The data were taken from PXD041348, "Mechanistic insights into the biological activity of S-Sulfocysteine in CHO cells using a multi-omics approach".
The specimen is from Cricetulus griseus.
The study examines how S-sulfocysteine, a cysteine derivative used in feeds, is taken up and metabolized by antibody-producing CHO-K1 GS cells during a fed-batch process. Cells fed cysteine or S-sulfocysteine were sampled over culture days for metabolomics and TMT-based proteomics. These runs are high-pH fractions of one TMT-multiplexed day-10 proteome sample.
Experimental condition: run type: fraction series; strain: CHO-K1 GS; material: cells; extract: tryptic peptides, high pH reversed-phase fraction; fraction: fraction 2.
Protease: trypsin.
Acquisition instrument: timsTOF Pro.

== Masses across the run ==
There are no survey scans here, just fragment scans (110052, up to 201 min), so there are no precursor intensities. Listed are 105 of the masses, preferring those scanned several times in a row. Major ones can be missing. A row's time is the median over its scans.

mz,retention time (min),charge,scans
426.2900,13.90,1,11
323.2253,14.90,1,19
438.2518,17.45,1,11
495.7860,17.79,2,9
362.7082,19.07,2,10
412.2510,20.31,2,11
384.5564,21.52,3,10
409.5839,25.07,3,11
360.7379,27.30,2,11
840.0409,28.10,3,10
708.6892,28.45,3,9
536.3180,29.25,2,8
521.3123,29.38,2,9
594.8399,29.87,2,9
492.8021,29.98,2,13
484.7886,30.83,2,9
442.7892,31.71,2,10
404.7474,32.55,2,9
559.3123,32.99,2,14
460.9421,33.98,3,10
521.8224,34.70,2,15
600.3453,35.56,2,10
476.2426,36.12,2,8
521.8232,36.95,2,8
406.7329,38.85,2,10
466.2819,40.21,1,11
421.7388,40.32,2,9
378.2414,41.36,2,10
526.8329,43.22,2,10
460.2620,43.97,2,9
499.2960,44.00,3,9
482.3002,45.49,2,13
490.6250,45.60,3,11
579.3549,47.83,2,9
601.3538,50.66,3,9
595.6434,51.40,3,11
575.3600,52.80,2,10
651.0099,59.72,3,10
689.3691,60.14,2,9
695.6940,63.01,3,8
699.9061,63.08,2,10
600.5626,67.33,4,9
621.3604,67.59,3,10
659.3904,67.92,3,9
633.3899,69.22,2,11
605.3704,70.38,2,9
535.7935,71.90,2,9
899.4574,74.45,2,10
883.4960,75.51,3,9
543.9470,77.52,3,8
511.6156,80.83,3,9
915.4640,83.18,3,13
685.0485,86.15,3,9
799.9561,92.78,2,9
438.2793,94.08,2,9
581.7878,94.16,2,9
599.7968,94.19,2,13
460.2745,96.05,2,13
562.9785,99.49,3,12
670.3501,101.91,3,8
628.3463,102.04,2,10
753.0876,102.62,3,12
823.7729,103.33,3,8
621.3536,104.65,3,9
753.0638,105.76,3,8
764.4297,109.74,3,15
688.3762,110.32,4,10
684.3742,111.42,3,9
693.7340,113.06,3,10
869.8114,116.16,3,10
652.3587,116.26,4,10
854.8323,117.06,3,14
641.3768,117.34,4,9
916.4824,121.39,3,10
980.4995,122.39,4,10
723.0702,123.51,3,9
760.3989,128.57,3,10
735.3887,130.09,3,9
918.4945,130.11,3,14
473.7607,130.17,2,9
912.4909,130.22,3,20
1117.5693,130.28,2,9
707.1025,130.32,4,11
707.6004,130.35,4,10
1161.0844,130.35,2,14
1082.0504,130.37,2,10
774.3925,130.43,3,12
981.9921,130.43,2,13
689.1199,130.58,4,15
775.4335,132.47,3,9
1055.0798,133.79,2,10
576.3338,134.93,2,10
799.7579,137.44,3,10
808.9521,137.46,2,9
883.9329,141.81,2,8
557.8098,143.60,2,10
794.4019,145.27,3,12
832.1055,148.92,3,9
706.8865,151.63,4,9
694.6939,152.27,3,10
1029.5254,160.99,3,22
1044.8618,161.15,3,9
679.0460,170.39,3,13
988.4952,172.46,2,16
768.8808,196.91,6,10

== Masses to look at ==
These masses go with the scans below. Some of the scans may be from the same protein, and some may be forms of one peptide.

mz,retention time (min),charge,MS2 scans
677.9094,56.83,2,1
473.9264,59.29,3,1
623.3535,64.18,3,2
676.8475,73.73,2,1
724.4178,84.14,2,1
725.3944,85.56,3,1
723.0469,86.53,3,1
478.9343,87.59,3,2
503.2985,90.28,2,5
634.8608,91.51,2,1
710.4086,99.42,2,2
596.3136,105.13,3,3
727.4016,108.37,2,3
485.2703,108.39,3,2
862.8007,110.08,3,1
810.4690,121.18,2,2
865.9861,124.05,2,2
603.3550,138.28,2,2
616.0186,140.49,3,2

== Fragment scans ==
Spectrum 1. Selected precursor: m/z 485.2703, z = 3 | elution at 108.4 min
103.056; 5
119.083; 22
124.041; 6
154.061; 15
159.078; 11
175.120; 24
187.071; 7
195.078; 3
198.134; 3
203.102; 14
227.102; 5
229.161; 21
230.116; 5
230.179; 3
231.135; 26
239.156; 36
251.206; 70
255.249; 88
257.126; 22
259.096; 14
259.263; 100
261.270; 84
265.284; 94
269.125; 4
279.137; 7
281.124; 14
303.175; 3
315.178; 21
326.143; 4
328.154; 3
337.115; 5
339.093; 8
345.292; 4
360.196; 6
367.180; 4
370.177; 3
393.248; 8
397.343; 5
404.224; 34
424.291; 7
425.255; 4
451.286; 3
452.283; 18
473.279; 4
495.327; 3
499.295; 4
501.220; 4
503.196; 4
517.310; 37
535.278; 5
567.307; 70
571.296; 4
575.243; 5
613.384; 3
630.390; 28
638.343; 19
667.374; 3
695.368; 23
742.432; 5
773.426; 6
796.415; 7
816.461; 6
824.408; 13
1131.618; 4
Likeliest peptide: (+304.21)-FDAGELITQR - very high, 99%
Source protein: Prohibitin (Phb, G3HJP6)
Ion assignments: {"y1": 175.120, "y2": 303.175, "y3": 404.224, "y4": 517.310, "y5": 630.390, "y7": 816.461, "b1": 452.283, "b2": 567.307, "b3": 638.343, "b4": 695.368, "b5": 824.408, "y4-18": 499.295, "a1": 424.291, "a4": 667.374, "a5": 796.415}

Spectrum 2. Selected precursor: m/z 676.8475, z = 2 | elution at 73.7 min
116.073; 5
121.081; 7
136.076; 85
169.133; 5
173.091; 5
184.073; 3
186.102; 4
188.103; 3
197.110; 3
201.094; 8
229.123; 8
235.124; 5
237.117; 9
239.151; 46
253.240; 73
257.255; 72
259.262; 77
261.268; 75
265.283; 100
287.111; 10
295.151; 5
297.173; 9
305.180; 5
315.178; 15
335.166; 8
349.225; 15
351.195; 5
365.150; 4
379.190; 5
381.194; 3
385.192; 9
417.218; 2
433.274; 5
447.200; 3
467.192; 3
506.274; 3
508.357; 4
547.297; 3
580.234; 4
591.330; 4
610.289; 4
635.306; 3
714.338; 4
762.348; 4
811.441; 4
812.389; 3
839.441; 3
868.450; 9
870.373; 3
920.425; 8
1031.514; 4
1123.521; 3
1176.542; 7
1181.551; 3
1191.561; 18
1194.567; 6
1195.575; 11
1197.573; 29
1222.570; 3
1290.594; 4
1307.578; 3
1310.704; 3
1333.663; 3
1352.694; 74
Likeliest peptide: (+304.21)-QGTYGGYFR - high, 90%
Source protein: Eukaryotic translation initiation factor 3 subunit C (LOC100754077, A0A9J7FLA0)
Ion assignments: {"y8": 920.425, "b1": 433.274, "b6": 868.450, "b7": 1031.514, "precursor": 1352.694, "immonium Y": 136.076}

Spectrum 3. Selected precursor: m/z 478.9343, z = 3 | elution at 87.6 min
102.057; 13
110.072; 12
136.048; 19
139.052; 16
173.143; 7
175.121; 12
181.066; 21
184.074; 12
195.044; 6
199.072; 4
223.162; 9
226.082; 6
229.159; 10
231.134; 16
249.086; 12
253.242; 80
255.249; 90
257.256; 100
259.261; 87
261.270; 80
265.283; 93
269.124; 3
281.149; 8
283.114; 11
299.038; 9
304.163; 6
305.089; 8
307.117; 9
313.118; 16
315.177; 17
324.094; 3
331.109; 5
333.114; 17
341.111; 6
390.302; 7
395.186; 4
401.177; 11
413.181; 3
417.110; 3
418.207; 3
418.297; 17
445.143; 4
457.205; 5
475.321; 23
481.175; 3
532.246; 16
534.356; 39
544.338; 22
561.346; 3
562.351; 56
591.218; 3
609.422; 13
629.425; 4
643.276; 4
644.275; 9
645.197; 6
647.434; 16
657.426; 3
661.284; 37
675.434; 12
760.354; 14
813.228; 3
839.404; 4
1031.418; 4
Likeliest peptide: (+304.21)-LGSLVENNER - very high, 99%
Source protein: Eukaryotic translation initiation factor 3 subunit C (LOC100754077, A0A9J7FLA0)
Ion assignments: {"y1": 175.121, "y2": 304.163, "y3": 418.207, "y4": 532.246, "y5": 661.284, "y6": 760.354, "b1": 418.297, "b2": 475.321, "b3": 562.351, "b4": 675.434, "y3-17": 401.177, "y5-18": 643.276, "y5-17": 644.275, "b3-18": 544.338, "b4-18": 657.426, "a1": 390.302, "a3": 534.356, "int VENN": 457.205}

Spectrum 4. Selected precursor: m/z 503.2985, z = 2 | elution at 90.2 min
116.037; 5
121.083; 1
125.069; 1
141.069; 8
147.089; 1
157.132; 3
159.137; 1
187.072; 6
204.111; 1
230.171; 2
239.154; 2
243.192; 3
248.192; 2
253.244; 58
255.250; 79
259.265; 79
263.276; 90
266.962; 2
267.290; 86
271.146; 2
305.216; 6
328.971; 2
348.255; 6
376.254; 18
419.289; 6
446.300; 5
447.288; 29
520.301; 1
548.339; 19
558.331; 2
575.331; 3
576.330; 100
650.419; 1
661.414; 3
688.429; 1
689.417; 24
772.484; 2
Likeliest peptide: (+304.21)-AAELIAN - moderate, 75%
Source protein: Prohibitin (Phb, G3HJP6), if the peptide is right
Ion assignments: {"b1": 376.254, "b2": 447.288, "b3": 576.330, "b4": 689.417, "y2-17": 187.072, "b3-18": 558.331, "a1": 348.255, "a2": 419.289, "a3": 548.339, "cleaved tag": 305.216}

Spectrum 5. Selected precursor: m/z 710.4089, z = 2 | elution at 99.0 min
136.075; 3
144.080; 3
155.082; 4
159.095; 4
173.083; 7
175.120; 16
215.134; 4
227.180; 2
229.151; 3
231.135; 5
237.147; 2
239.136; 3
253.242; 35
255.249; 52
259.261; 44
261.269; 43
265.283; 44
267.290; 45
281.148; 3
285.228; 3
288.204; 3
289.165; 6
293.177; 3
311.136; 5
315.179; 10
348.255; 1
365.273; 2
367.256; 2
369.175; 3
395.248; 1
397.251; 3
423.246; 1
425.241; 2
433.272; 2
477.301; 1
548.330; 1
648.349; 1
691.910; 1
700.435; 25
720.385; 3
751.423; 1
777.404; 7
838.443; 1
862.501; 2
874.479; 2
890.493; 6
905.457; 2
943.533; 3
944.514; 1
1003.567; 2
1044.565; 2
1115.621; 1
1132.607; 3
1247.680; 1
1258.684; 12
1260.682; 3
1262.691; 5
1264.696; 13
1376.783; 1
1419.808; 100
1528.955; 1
Likeliest peptide: (+304.21)-ATAGDGLIELR - high, 90%
Source protein: Prohibitin (Phb, G3HJP6)
Ion assignments: {"y1": 175.120, "y2": 288.204, "y6": 700.435, "y9": 943.533, "y10": 1044.565, "b2": 477.301, "b3": 548.330, "b5": 720.385, "b6": 777.404, "b7": 890.493, "b8": 1003.567, "b9": 1132.607, "a1": 348.255, "a7": 862.501, "precursor": 1419.808}

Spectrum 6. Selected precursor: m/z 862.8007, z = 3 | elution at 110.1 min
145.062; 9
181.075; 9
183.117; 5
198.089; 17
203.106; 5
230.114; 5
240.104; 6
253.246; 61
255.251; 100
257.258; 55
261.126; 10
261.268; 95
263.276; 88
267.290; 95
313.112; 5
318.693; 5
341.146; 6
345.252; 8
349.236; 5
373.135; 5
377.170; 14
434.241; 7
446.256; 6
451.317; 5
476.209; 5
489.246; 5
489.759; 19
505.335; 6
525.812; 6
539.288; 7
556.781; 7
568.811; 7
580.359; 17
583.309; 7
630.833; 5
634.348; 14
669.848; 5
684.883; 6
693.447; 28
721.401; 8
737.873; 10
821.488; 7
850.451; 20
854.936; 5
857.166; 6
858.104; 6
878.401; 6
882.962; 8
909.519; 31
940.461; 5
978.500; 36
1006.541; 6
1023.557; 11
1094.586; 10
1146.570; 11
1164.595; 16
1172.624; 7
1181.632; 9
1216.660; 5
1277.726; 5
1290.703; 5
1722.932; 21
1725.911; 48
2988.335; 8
Likeliest peptide: (+304.21)-SLESEQVSLQSANSELEK(+304.21) - very high, 99%
Source protein: Melanoma inhibitory activity protein 2 (LOC100768570, A0A9J7JU02)
Ion assignments: {"y1": 451.317, "y2": 580.359, "y3": 693.447, "y5": 909.519, "y6": 1023.557, "y7": 1094.586, "y8": 1181.632, "b2": 505.335, "b4": 721.401, "b5": 850.451, "b6": 978.500, "b8": 1164.595, "y5-18^2+": 446.256, "y6-17": 1006.541, "y7-17^2+": 539.288, "b8-18": 1146.570}

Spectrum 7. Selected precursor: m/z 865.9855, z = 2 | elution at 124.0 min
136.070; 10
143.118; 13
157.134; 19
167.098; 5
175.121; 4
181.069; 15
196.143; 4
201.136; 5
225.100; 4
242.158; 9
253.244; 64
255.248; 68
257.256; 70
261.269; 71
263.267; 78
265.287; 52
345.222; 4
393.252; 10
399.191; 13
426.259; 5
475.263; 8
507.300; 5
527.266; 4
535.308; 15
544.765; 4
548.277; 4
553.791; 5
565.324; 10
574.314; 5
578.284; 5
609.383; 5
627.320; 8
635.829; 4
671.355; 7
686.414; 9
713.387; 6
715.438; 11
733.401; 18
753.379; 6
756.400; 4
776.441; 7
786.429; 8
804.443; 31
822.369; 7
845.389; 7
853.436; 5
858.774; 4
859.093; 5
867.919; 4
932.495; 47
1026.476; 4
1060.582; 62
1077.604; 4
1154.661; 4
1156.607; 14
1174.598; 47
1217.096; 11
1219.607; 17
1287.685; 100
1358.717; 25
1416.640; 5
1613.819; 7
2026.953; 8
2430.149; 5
Likeliest peptide: (+304.21)-TEPTAQQNLALQL - very high, 99%
Source protein: Eukaryotic translation initiation factor 3 subunit C (LOC100754077, A0A9J7FLA0)
Ion assignments: {"b2": 535.308, "b4": 733.401, "b5": 804.443, "b6": 932.495, "b8": 1174.598, "b9": 1287.685, "b10": 1358.717, "b5-18": 786.429, "a2": 507.300, "a5": 776.441}

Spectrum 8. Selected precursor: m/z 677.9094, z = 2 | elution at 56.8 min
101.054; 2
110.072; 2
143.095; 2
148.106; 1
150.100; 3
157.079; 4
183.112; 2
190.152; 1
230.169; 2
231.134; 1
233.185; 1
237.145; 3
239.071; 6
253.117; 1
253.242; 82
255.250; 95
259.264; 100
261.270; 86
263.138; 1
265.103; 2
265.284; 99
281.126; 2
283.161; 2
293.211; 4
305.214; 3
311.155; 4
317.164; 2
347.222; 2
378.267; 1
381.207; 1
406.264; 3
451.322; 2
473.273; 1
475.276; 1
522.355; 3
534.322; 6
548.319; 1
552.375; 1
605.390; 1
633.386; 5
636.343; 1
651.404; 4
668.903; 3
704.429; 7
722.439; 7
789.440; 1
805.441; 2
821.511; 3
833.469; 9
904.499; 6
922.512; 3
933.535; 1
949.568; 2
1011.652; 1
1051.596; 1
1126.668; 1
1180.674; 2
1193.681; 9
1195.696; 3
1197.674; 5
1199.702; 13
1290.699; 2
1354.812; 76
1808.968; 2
Likeliest peptide: (+304.21)-TQVAEAK(+304.21) - high, 90%
Source protein: Melanoma inhibitory activity protein 2 (LOC100768570, A0A9J7JU02)
Ion assignments: {"y1": 451.322, "y2": 522.355, "y3": 651.404, "y4": 722.439, "y5": 821.511, "y6": 949.568, "b1": 406.264, "b2": 534.322, "b3": 633.386, "b4": 704.429, "b5": 833.469, "b6": 904.499, "a1": 378.267, "a3": 605.390, "precursor-18^2+": 668.903, "cleaved tag": 305.214}

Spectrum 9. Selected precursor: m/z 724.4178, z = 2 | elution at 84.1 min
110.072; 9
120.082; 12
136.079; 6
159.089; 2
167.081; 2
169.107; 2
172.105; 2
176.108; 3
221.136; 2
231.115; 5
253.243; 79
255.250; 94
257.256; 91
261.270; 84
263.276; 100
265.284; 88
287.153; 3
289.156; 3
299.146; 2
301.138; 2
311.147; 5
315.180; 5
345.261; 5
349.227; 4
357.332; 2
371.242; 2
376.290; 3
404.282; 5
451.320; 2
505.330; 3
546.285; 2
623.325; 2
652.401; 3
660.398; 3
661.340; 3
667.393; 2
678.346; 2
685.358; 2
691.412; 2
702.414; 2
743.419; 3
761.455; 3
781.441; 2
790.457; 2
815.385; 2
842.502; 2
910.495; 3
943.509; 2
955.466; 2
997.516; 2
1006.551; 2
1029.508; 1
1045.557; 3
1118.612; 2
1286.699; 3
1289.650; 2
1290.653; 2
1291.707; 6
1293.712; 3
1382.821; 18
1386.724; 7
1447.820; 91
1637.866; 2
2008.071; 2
Likeliest peptide: (+304.21)-VTFEESK(+304.21) - high, 90%
Source protein: Melanoma inhibitory activity protein 2 (LOC100768570, A0A9J7JU02)
Ion assignments: {"y1": 451.320, "y3": 667.393, "y5": 943.509, "b1": 404.282, "b2": 505.330, "b3": 652.401, "b4": 781.441, "b5": 910.495, "b6": 997.516, "a1": 376.290, "precursor": 1447.820, "immonium F": 120.082}

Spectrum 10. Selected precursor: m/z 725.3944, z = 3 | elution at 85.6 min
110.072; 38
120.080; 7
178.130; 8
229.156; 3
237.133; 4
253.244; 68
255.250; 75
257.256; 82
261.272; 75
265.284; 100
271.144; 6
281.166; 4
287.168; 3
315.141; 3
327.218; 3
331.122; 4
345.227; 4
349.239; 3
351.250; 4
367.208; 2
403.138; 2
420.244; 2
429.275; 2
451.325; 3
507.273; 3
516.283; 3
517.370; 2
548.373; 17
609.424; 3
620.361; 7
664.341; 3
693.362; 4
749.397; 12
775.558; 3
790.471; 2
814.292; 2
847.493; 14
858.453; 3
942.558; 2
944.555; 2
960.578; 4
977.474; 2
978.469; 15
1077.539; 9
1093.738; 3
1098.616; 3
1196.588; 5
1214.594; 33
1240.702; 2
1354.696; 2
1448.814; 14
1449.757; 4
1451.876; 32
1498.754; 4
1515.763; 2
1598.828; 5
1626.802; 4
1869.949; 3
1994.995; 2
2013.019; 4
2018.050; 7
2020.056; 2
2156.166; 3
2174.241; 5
Likeliest peptide: (+304.21)-SDLENDVHLGNQPK(+304.21) - very high, 99%
Source protein: Melanoma inhibitory activity protein 2 (LOC100768570, A0A9J7JU02)
Ion assignments: {"y1": 451.325, "y2": 548.373, "y4": 790.471, "y5": 847.493, "y6": 960.578, "b2": 507.273, "b3": 620.361, "b4": 749.397, "b6": 978.469, "b7": 1077.539, "b8": 1214.594, "b9^2+": 664.341, "b11": 1498.754, "b12": 1626.802, "b8-18": 1196.588, "immonium H": 110.072}

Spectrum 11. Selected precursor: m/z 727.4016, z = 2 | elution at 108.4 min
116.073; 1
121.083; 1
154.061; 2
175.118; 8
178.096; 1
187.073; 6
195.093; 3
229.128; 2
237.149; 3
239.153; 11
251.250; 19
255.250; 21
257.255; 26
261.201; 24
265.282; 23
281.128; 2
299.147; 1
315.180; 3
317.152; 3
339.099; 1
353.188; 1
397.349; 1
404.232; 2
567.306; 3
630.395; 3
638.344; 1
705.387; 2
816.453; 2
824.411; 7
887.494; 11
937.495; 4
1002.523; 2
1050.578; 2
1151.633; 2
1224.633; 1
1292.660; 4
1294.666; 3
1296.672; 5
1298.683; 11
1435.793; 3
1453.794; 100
Same neutral mass as scan 1, in a different charge state and at about the same time. The peaks in common include scan 1's b2, b3, b5, y1, y3, y5 and y7.
Likeliest peptide: (+304.21)-FDAGELITQR - high, 90%
Source protein: Prohibitin (Phb, G3HJP6)
Ion assignments: {"y1": 175.118, "y3": 404.232, "y5": 630.395, "y7": 816.453, "y8": 887.494, "y9": 1002.523, "b2": 567.306, "b3": 638.344, "b5": 824.411, "b6": 937.495, "b7": 1050.578, "b8": 1151.633, "precursor": 1453.794}

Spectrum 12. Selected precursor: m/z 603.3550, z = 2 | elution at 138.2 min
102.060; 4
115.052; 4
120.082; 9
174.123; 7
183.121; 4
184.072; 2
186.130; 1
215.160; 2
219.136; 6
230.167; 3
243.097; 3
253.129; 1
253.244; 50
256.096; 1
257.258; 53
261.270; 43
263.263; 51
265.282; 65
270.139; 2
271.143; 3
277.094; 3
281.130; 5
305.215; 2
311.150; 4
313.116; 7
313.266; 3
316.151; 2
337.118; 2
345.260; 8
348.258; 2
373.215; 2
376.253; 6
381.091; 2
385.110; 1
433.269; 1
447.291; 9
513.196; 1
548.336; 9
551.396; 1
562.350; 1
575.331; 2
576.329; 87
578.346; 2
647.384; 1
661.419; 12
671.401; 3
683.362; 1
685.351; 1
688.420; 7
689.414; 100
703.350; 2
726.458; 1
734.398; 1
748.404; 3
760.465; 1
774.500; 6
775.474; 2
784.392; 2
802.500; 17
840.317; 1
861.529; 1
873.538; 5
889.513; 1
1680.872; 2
Likeliest peptide: (+304.21)-AAELIANSL - very high, 99%
Source protein: Prohibitin (Phb, G3HJP6)
Ion assignments: {"y2": 219.136, "b1": 376.253, "b2": 447.291, "b3": 576.329, "b4": 689.414, "b5": 802.500, "b6": 873.538, "y3-17": 316.151, "b4-18": 671.401, "a1": 348.258, "a3": 548.336, "a4": 661.419, "cleaved tag": 305.215}

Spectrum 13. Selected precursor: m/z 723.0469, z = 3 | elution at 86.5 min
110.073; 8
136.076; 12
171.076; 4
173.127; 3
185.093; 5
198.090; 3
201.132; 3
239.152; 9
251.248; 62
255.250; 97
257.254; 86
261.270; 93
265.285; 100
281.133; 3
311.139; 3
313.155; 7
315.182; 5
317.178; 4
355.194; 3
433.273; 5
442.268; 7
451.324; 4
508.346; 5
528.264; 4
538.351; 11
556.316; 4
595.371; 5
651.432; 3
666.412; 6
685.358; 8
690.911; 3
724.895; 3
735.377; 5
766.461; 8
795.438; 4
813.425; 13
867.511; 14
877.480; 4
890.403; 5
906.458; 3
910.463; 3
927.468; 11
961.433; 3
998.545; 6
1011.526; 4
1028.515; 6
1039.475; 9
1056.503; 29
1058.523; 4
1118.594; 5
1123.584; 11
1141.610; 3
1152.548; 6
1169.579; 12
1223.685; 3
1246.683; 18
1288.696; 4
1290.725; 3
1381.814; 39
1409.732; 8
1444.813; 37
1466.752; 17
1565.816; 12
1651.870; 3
Likeliest peptide: (+304.21)-HNEQNELMTDISK(+304.21) - very high, 99%
Source protein: Melanoma inhibitory activity protein 2 (LOC100768570, A0A9J7JU02)
Ion assignments: {"y1": 451.324, "y2": 538.351, "y3": 651.432, "y4": 766.461, "y5": 867.511, "y6": 998.545, "b1": 442.268, "b2": 556.316, "b3": 685.358, "b4": 813.425, "b5": 927.468, "b6": 1056.503, "b7": 1169.579, "b6-17": 1039.475, "b7-17": 1152.548, "immonium H": 110.073}

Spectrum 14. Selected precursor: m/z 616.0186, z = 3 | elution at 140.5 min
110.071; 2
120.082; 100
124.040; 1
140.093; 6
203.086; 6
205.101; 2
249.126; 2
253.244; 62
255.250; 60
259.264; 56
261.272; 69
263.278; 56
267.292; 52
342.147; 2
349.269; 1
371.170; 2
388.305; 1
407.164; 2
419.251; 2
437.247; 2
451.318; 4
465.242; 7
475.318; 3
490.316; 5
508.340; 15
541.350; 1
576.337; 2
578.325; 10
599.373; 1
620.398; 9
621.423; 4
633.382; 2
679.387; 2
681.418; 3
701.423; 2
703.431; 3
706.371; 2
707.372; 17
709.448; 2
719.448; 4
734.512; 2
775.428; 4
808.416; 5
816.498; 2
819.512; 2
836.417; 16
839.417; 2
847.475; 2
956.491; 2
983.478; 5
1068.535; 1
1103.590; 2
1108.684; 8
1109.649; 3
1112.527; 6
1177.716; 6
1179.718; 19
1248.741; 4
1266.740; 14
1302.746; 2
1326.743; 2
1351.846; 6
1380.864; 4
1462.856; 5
Likeliest peptide: (+304.21)-C(+57.02)LEEFELLGK(+304.21) - high, 90%
Source protein: Eukaryotic translation initiation factor 3 subunit C (LOC100754077, A0A9J7FLA0)
Ion assignments: {"y1": 451.318, "y2": 508.340, "y3": 621.423, "y4": 734.512, "b1": 465.242, "b2": 578.325, "b3": 707.372, "b4": 836.417, "b5": 983.478, "b6": 1112.527, "a1": 437.247, "a3": 679.387, "a4": 808.416, "immonium F": 120.082}

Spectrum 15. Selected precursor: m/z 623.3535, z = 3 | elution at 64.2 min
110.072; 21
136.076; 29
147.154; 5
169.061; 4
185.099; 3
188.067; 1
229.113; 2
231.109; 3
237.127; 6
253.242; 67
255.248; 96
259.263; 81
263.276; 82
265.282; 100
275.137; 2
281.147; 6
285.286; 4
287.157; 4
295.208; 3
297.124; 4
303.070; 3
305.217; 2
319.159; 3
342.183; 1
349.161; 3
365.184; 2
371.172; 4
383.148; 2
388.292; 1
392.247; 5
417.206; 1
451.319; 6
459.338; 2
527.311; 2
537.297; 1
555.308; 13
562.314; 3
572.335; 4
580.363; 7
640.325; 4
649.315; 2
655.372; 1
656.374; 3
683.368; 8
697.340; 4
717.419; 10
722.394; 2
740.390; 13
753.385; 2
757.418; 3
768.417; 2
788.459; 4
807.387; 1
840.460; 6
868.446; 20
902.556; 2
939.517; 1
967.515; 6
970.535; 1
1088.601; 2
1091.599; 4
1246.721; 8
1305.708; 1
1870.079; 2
Likeliest peptide: (+304.21)-SYQGQVIAHEK(+304.21) - very high, 99%
Source protein: Melanoma inhibitory activity protein 2 (LOC100768570, A0A9J7JU02)
Ion assignments: {"y1": 451.319, "y2": 580.363, "y3": 717.419, "y4": 788.459, "b1": 392.247, "b2": 555.308, "b3": 683.368, "b4": 740.390, "b5": 868.446, "b6": 967.515, "b2-18": 537.297, "a2": 527.311, "a3": 655.372, "a6": 939.517, "immonium H": 110.072, "immonium Y": 136.076}

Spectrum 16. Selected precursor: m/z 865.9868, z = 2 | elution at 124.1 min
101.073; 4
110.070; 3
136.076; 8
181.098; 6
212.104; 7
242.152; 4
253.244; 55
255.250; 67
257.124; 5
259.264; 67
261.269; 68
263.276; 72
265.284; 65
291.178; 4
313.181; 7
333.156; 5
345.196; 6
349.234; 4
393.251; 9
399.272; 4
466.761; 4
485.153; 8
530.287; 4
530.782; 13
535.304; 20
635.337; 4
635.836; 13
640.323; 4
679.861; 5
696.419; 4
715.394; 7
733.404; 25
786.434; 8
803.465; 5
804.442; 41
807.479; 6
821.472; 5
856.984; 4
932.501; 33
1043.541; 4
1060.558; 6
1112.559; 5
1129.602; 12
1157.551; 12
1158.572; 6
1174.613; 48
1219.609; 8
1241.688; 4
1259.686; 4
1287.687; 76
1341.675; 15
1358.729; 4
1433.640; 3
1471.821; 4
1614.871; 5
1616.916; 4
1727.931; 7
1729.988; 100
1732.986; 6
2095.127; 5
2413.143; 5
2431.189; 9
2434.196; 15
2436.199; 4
Same precursor as scan 7 and at about the same time. The peaks in common include that scan's b2, b4, b5, b6, b8, b9 and b10.
Likeliest peptide: (+304.21)-TEPTAQQNLALQL - very high, 99%
Source protein: Eukaryotic translation initiation factor 3 subunit C (LOC100754077, A0A9J7FLA0)
Ion assignments: {"b2": 535.304, "b4": 733.404, "b5": 804.442, "b6": 932.501, "b7": 1060.558, "b8": 1174.613, "b9": 1287.687, "b10": 1358.729, "b11": 1471.821, "y2-18": 242.152, "b4-18": 715.394, "b5-18": 786.434, "b7-17": 1043.541, "a9": 1259.686, "precursor-18^2+": 856.984}

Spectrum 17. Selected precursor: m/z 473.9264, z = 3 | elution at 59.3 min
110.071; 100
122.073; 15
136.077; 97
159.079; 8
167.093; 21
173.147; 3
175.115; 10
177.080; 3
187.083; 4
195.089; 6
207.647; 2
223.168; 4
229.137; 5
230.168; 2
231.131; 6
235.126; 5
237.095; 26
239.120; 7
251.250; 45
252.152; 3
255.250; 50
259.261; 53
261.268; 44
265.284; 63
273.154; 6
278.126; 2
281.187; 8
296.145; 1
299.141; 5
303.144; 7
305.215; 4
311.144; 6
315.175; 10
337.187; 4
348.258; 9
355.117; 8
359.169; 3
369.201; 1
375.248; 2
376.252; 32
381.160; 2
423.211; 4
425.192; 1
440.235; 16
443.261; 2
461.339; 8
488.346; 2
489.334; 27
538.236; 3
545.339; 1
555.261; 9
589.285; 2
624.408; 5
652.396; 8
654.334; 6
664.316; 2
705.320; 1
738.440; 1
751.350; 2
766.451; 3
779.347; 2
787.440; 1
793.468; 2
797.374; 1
Likeliest peptide: (+304.21)-ALYNVDAGHR - very high, 99%
Source protein: Prohibitin (Phb, G3HJP6)
Ion assignments: {"y3": 369.201, "y4": 440.235, "y5": 555.261, "y6": 654.334, "b1": 376.252, "b2": 489.334, "b3": 652.396, "b4": 766.451, "y4-17": 423.211, "y5-17": 538.236, "y7-17": 751.350, "a1": 348.258, "a2": 461.339, "a3": 624.408, "int GH-28": 167.093, "int GH": 195.089, "immonium H": 110.071, "immonium Y": 136.077, "cleaved tag": 305.215}

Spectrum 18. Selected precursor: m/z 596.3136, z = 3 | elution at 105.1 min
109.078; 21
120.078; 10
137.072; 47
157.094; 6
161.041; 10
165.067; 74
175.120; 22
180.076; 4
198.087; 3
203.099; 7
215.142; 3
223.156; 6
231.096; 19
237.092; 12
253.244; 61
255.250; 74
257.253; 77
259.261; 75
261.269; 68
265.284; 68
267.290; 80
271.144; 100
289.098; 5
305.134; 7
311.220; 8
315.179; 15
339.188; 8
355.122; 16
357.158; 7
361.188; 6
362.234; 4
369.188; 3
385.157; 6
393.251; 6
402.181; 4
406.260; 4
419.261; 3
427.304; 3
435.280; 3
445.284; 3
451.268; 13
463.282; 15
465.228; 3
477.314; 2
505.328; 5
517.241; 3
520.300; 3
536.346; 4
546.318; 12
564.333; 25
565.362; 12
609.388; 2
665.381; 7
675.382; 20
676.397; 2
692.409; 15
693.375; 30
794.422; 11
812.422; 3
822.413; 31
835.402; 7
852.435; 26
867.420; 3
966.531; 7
Likeliest peptide: (+304.21)-GTTEEIC(+57.02)QIYLR - very high, 99%
Source protein: Eukaryotic translation initiation factor 3 subunit C (LOC100754077, A0A9J7FLA0)
Ion assignments: {"y1": 175.120, "y3": 451.268, "y5": 692.409, "y6": 852.435, "b1": 362.234, "b2": 463.282, "b3": 564.333, "b4": 693.375, "b5": 822.413, "y5-17": 675.382, "y6-17": 835.402, "b3-18": 546.318, "a2": 435.280, "a3": 536.346, "a4": 665.381, "a5": 794.422}

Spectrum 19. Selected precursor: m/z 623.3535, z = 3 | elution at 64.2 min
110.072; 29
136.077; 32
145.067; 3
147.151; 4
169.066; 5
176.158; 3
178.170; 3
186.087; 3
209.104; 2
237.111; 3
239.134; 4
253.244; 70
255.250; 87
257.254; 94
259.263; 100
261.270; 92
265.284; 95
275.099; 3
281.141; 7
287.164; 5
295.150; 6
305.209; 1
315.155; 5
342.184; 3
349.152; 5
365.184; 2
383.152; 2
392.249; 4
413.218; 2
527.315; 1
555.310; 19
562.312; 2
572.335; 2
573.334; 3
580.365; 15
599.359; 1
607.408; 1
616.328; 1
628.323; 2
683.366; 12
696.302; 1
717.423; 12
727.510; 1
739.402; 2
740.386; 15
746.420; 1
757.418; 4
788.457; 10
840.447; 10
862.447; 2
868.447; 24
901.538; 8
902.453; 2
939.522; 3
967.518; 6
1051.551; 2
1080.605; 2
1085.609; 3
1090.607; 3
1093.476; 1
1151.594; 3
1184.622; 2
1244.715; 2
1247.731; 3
The same precursor as scan 15 and at about the same time. Shared peaks include scan 15's b2, b3, b4, b5, b6, y2, y3 and y4.
Likeliest peptide: (+304.21)-SYQGQVIAHEK(+304.21) - very high, 99%
Source protein: Melanoma inhibitory activity protein 2 (LOC100768570, A0A9J7JU02)
Ion assignments: {"y2": 580.365, "y3": 717.423, "y4": 788.457, "y5": 901.538, "b1": 392.249, "b2": 555.310, "b3": 683.366, "b4": 740.386, "b5": 868.447, "b6": 967.518, "b7": 1080.605, "a2": 527.315, "a6": 939.522, "int YQG": 349.152, "immonium H": 110.072, "immonium Y": 136.077}

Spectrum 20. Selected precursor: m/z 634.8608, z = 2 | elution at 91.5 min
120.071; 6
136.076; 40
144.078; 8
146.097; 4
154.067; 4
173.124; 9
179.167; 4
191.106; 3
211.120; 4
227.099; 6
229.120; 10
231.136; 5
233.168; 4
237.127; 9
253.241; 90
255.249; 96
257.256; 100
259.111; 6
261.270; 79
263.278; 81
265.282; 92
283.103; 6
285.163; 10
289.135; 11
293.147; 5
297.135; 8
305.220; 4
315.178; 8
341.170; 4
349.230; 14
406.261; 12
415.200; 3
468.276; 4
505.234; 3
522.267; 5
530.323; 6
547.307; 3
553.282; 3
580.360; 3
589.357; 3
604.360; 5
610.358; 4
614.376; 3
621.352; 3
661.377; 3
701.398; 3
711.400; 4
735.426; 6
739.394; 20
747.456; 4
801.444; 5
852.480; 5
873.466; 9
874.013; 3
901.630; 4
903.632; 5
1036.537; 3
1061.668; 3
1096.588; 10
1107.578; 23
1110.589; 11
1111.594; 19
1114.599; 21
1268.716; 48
Likeliest peptide: (+304.21)-YAAELIER - very low, 30%
Source protein: DDB1- and CUL4-associated factor 1 (Dcaf1, A0A9J7JP00), if the peptide is right
Ion assignments: {"y4": 530.323, "y7": 801.444, "b1": 468.276, "b3": 610.358, "b4": 739.394, "b5": 852.480, "a4": 711.400, "precursor": 1268.716, "immonium Y": 136.076}

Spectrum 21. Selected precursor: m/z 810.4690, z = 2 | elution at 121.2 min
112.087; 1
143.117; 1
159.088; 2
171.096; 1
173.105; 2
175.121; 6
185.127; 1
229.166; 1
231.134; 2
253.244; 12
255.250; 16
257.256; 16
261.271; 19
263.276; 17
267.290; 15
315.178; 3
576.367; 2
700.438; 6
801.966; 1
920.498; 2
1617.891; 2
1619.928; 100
Against scan 5, the neutral mass is about 200.12 Da heavier. The peaks in common include scan 5's y1 and y6. Moved by the same mass: that scan's b5 to 920.498 (b7 here).
Likeliest peptide: (+304.21)-SLATAGDGLIELR - moderate, 80%
Source protein: Prohibitin (Phb, G3HJP6), if the peptide is right
Ion assignments: {"y1": 175.121, "y6": 700.438, "b3": 576.367, "b7": 920.498, "precursor-17^2+": 801.966, "precursor": 1619.928, "immonium R-17": 112.087}

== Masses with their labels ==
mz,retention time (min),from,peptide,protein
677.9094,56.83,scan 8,(+304.21)-TQVAEAK(+304.21),Melanoma inhibitory activity protein 2 (A0A9J7JU02)
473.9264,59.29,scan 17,(+304.21)-ALYNVDAGHR,Phb
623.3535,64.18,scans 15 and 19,(+304.21)-SYQGQVIAHEK(+304.21),Melanoma inhibitory activity protein 2 (A0A9J7JU02)
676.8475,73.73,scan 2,(+304.21)-QGTYGGYFR,Eukaryotic translation initiation factor 3 subunit C (A0A9J7FLA0)
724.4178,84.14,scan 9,(+304.21)-VTFEESK(+304.21),Melanoma inhibitory activity protein 2 (A0A9J7JU02)
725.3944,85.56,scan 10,(+304.21)-SDLENDVHLGNQPK(+304.21),Melanoma inhibitory activity protein 2 (A0A9J7JU02)
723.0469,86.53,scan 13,(+304.21)-HNEQNELMTDISK(+304.21),Melanoma inhibitory activity protein 2 (A0A9J7JU02)
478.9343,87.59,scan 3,(+304.21)-LGSLVENNER,Eukaryotic translation initiation factor 3 subunit C (A0A9J7FLA0)
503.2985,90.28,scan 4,(+304.21)-AAELIAN (uncertain),"Phb, if the peptide is right"
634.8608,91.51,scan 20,(+304.21)-YAAELIER (only a guess),"Dcaf1, if the peptide is right"
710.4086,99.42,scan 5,(+304.21)-ATAGDGLIELR,Phb
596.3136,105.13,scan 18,(+304.21)-GTTEEIC(+57.02)QIYLR,Eukaryotic translation initiation factor 3 subunit C (A0A9J7FLA0)
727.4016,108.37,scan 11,(+304.21)-FDAGELITQR,Phb
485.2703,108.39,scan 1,(+304.21)-FDAGELITQR,Phb
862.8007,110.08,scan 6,(+304.21)-SLESEQVSLQSANSELEK(+304.21),Melanoma inhibitory activity protein 2 (A0A9J7JU02)
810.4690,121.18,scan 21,(+304.21)-SLATAGDGLIELR (uncertain),"Phb, if the peptide is right"
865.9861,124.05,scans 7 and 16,(+304.21)-TEPTAQQNLALQL,Eukaryotic translation initiation factor 3 subunit C (A0A9J7FLA0)
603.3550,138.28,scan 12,(+304.21)-AAELIANSL,Phb
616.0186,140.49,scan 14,(+304.21)-C(+57.02)LEEFELLGK(+304.21),Eukaryotic translation initiation factor 3 subunit C (A0A9J7FLA0)

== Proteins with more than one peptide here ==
- Scans 1, 5, 11, 12 and 17: 4 peptides of Prohibitin (Phb, G3HJP6). These scans cover residues 26-35, 134-143 and 220-239 of its 272 residues. Scans 4 and 21 may belong here too.
- Scans 2, 3, 7, 14, 16 and 18: 5 peptides of Eukaryotic translation initiation factor 3 subunit C (LOC100754077, A0A9J7FLA0). These scans cover residues 79-88, 497-508, 850-862, 866-875 and 881-889 of its 916 residues.
- Scans 6, 8, 9, 10, 13, 15 and 19: 6 peptides of Melanoma inhibitory activity protein 2 (LOC100768570, A0A9J7JU02). These scans cover residues 767-779, 793-799, 852-858, 905-918, 964-981 and 1056-1066 of its 1371 residues.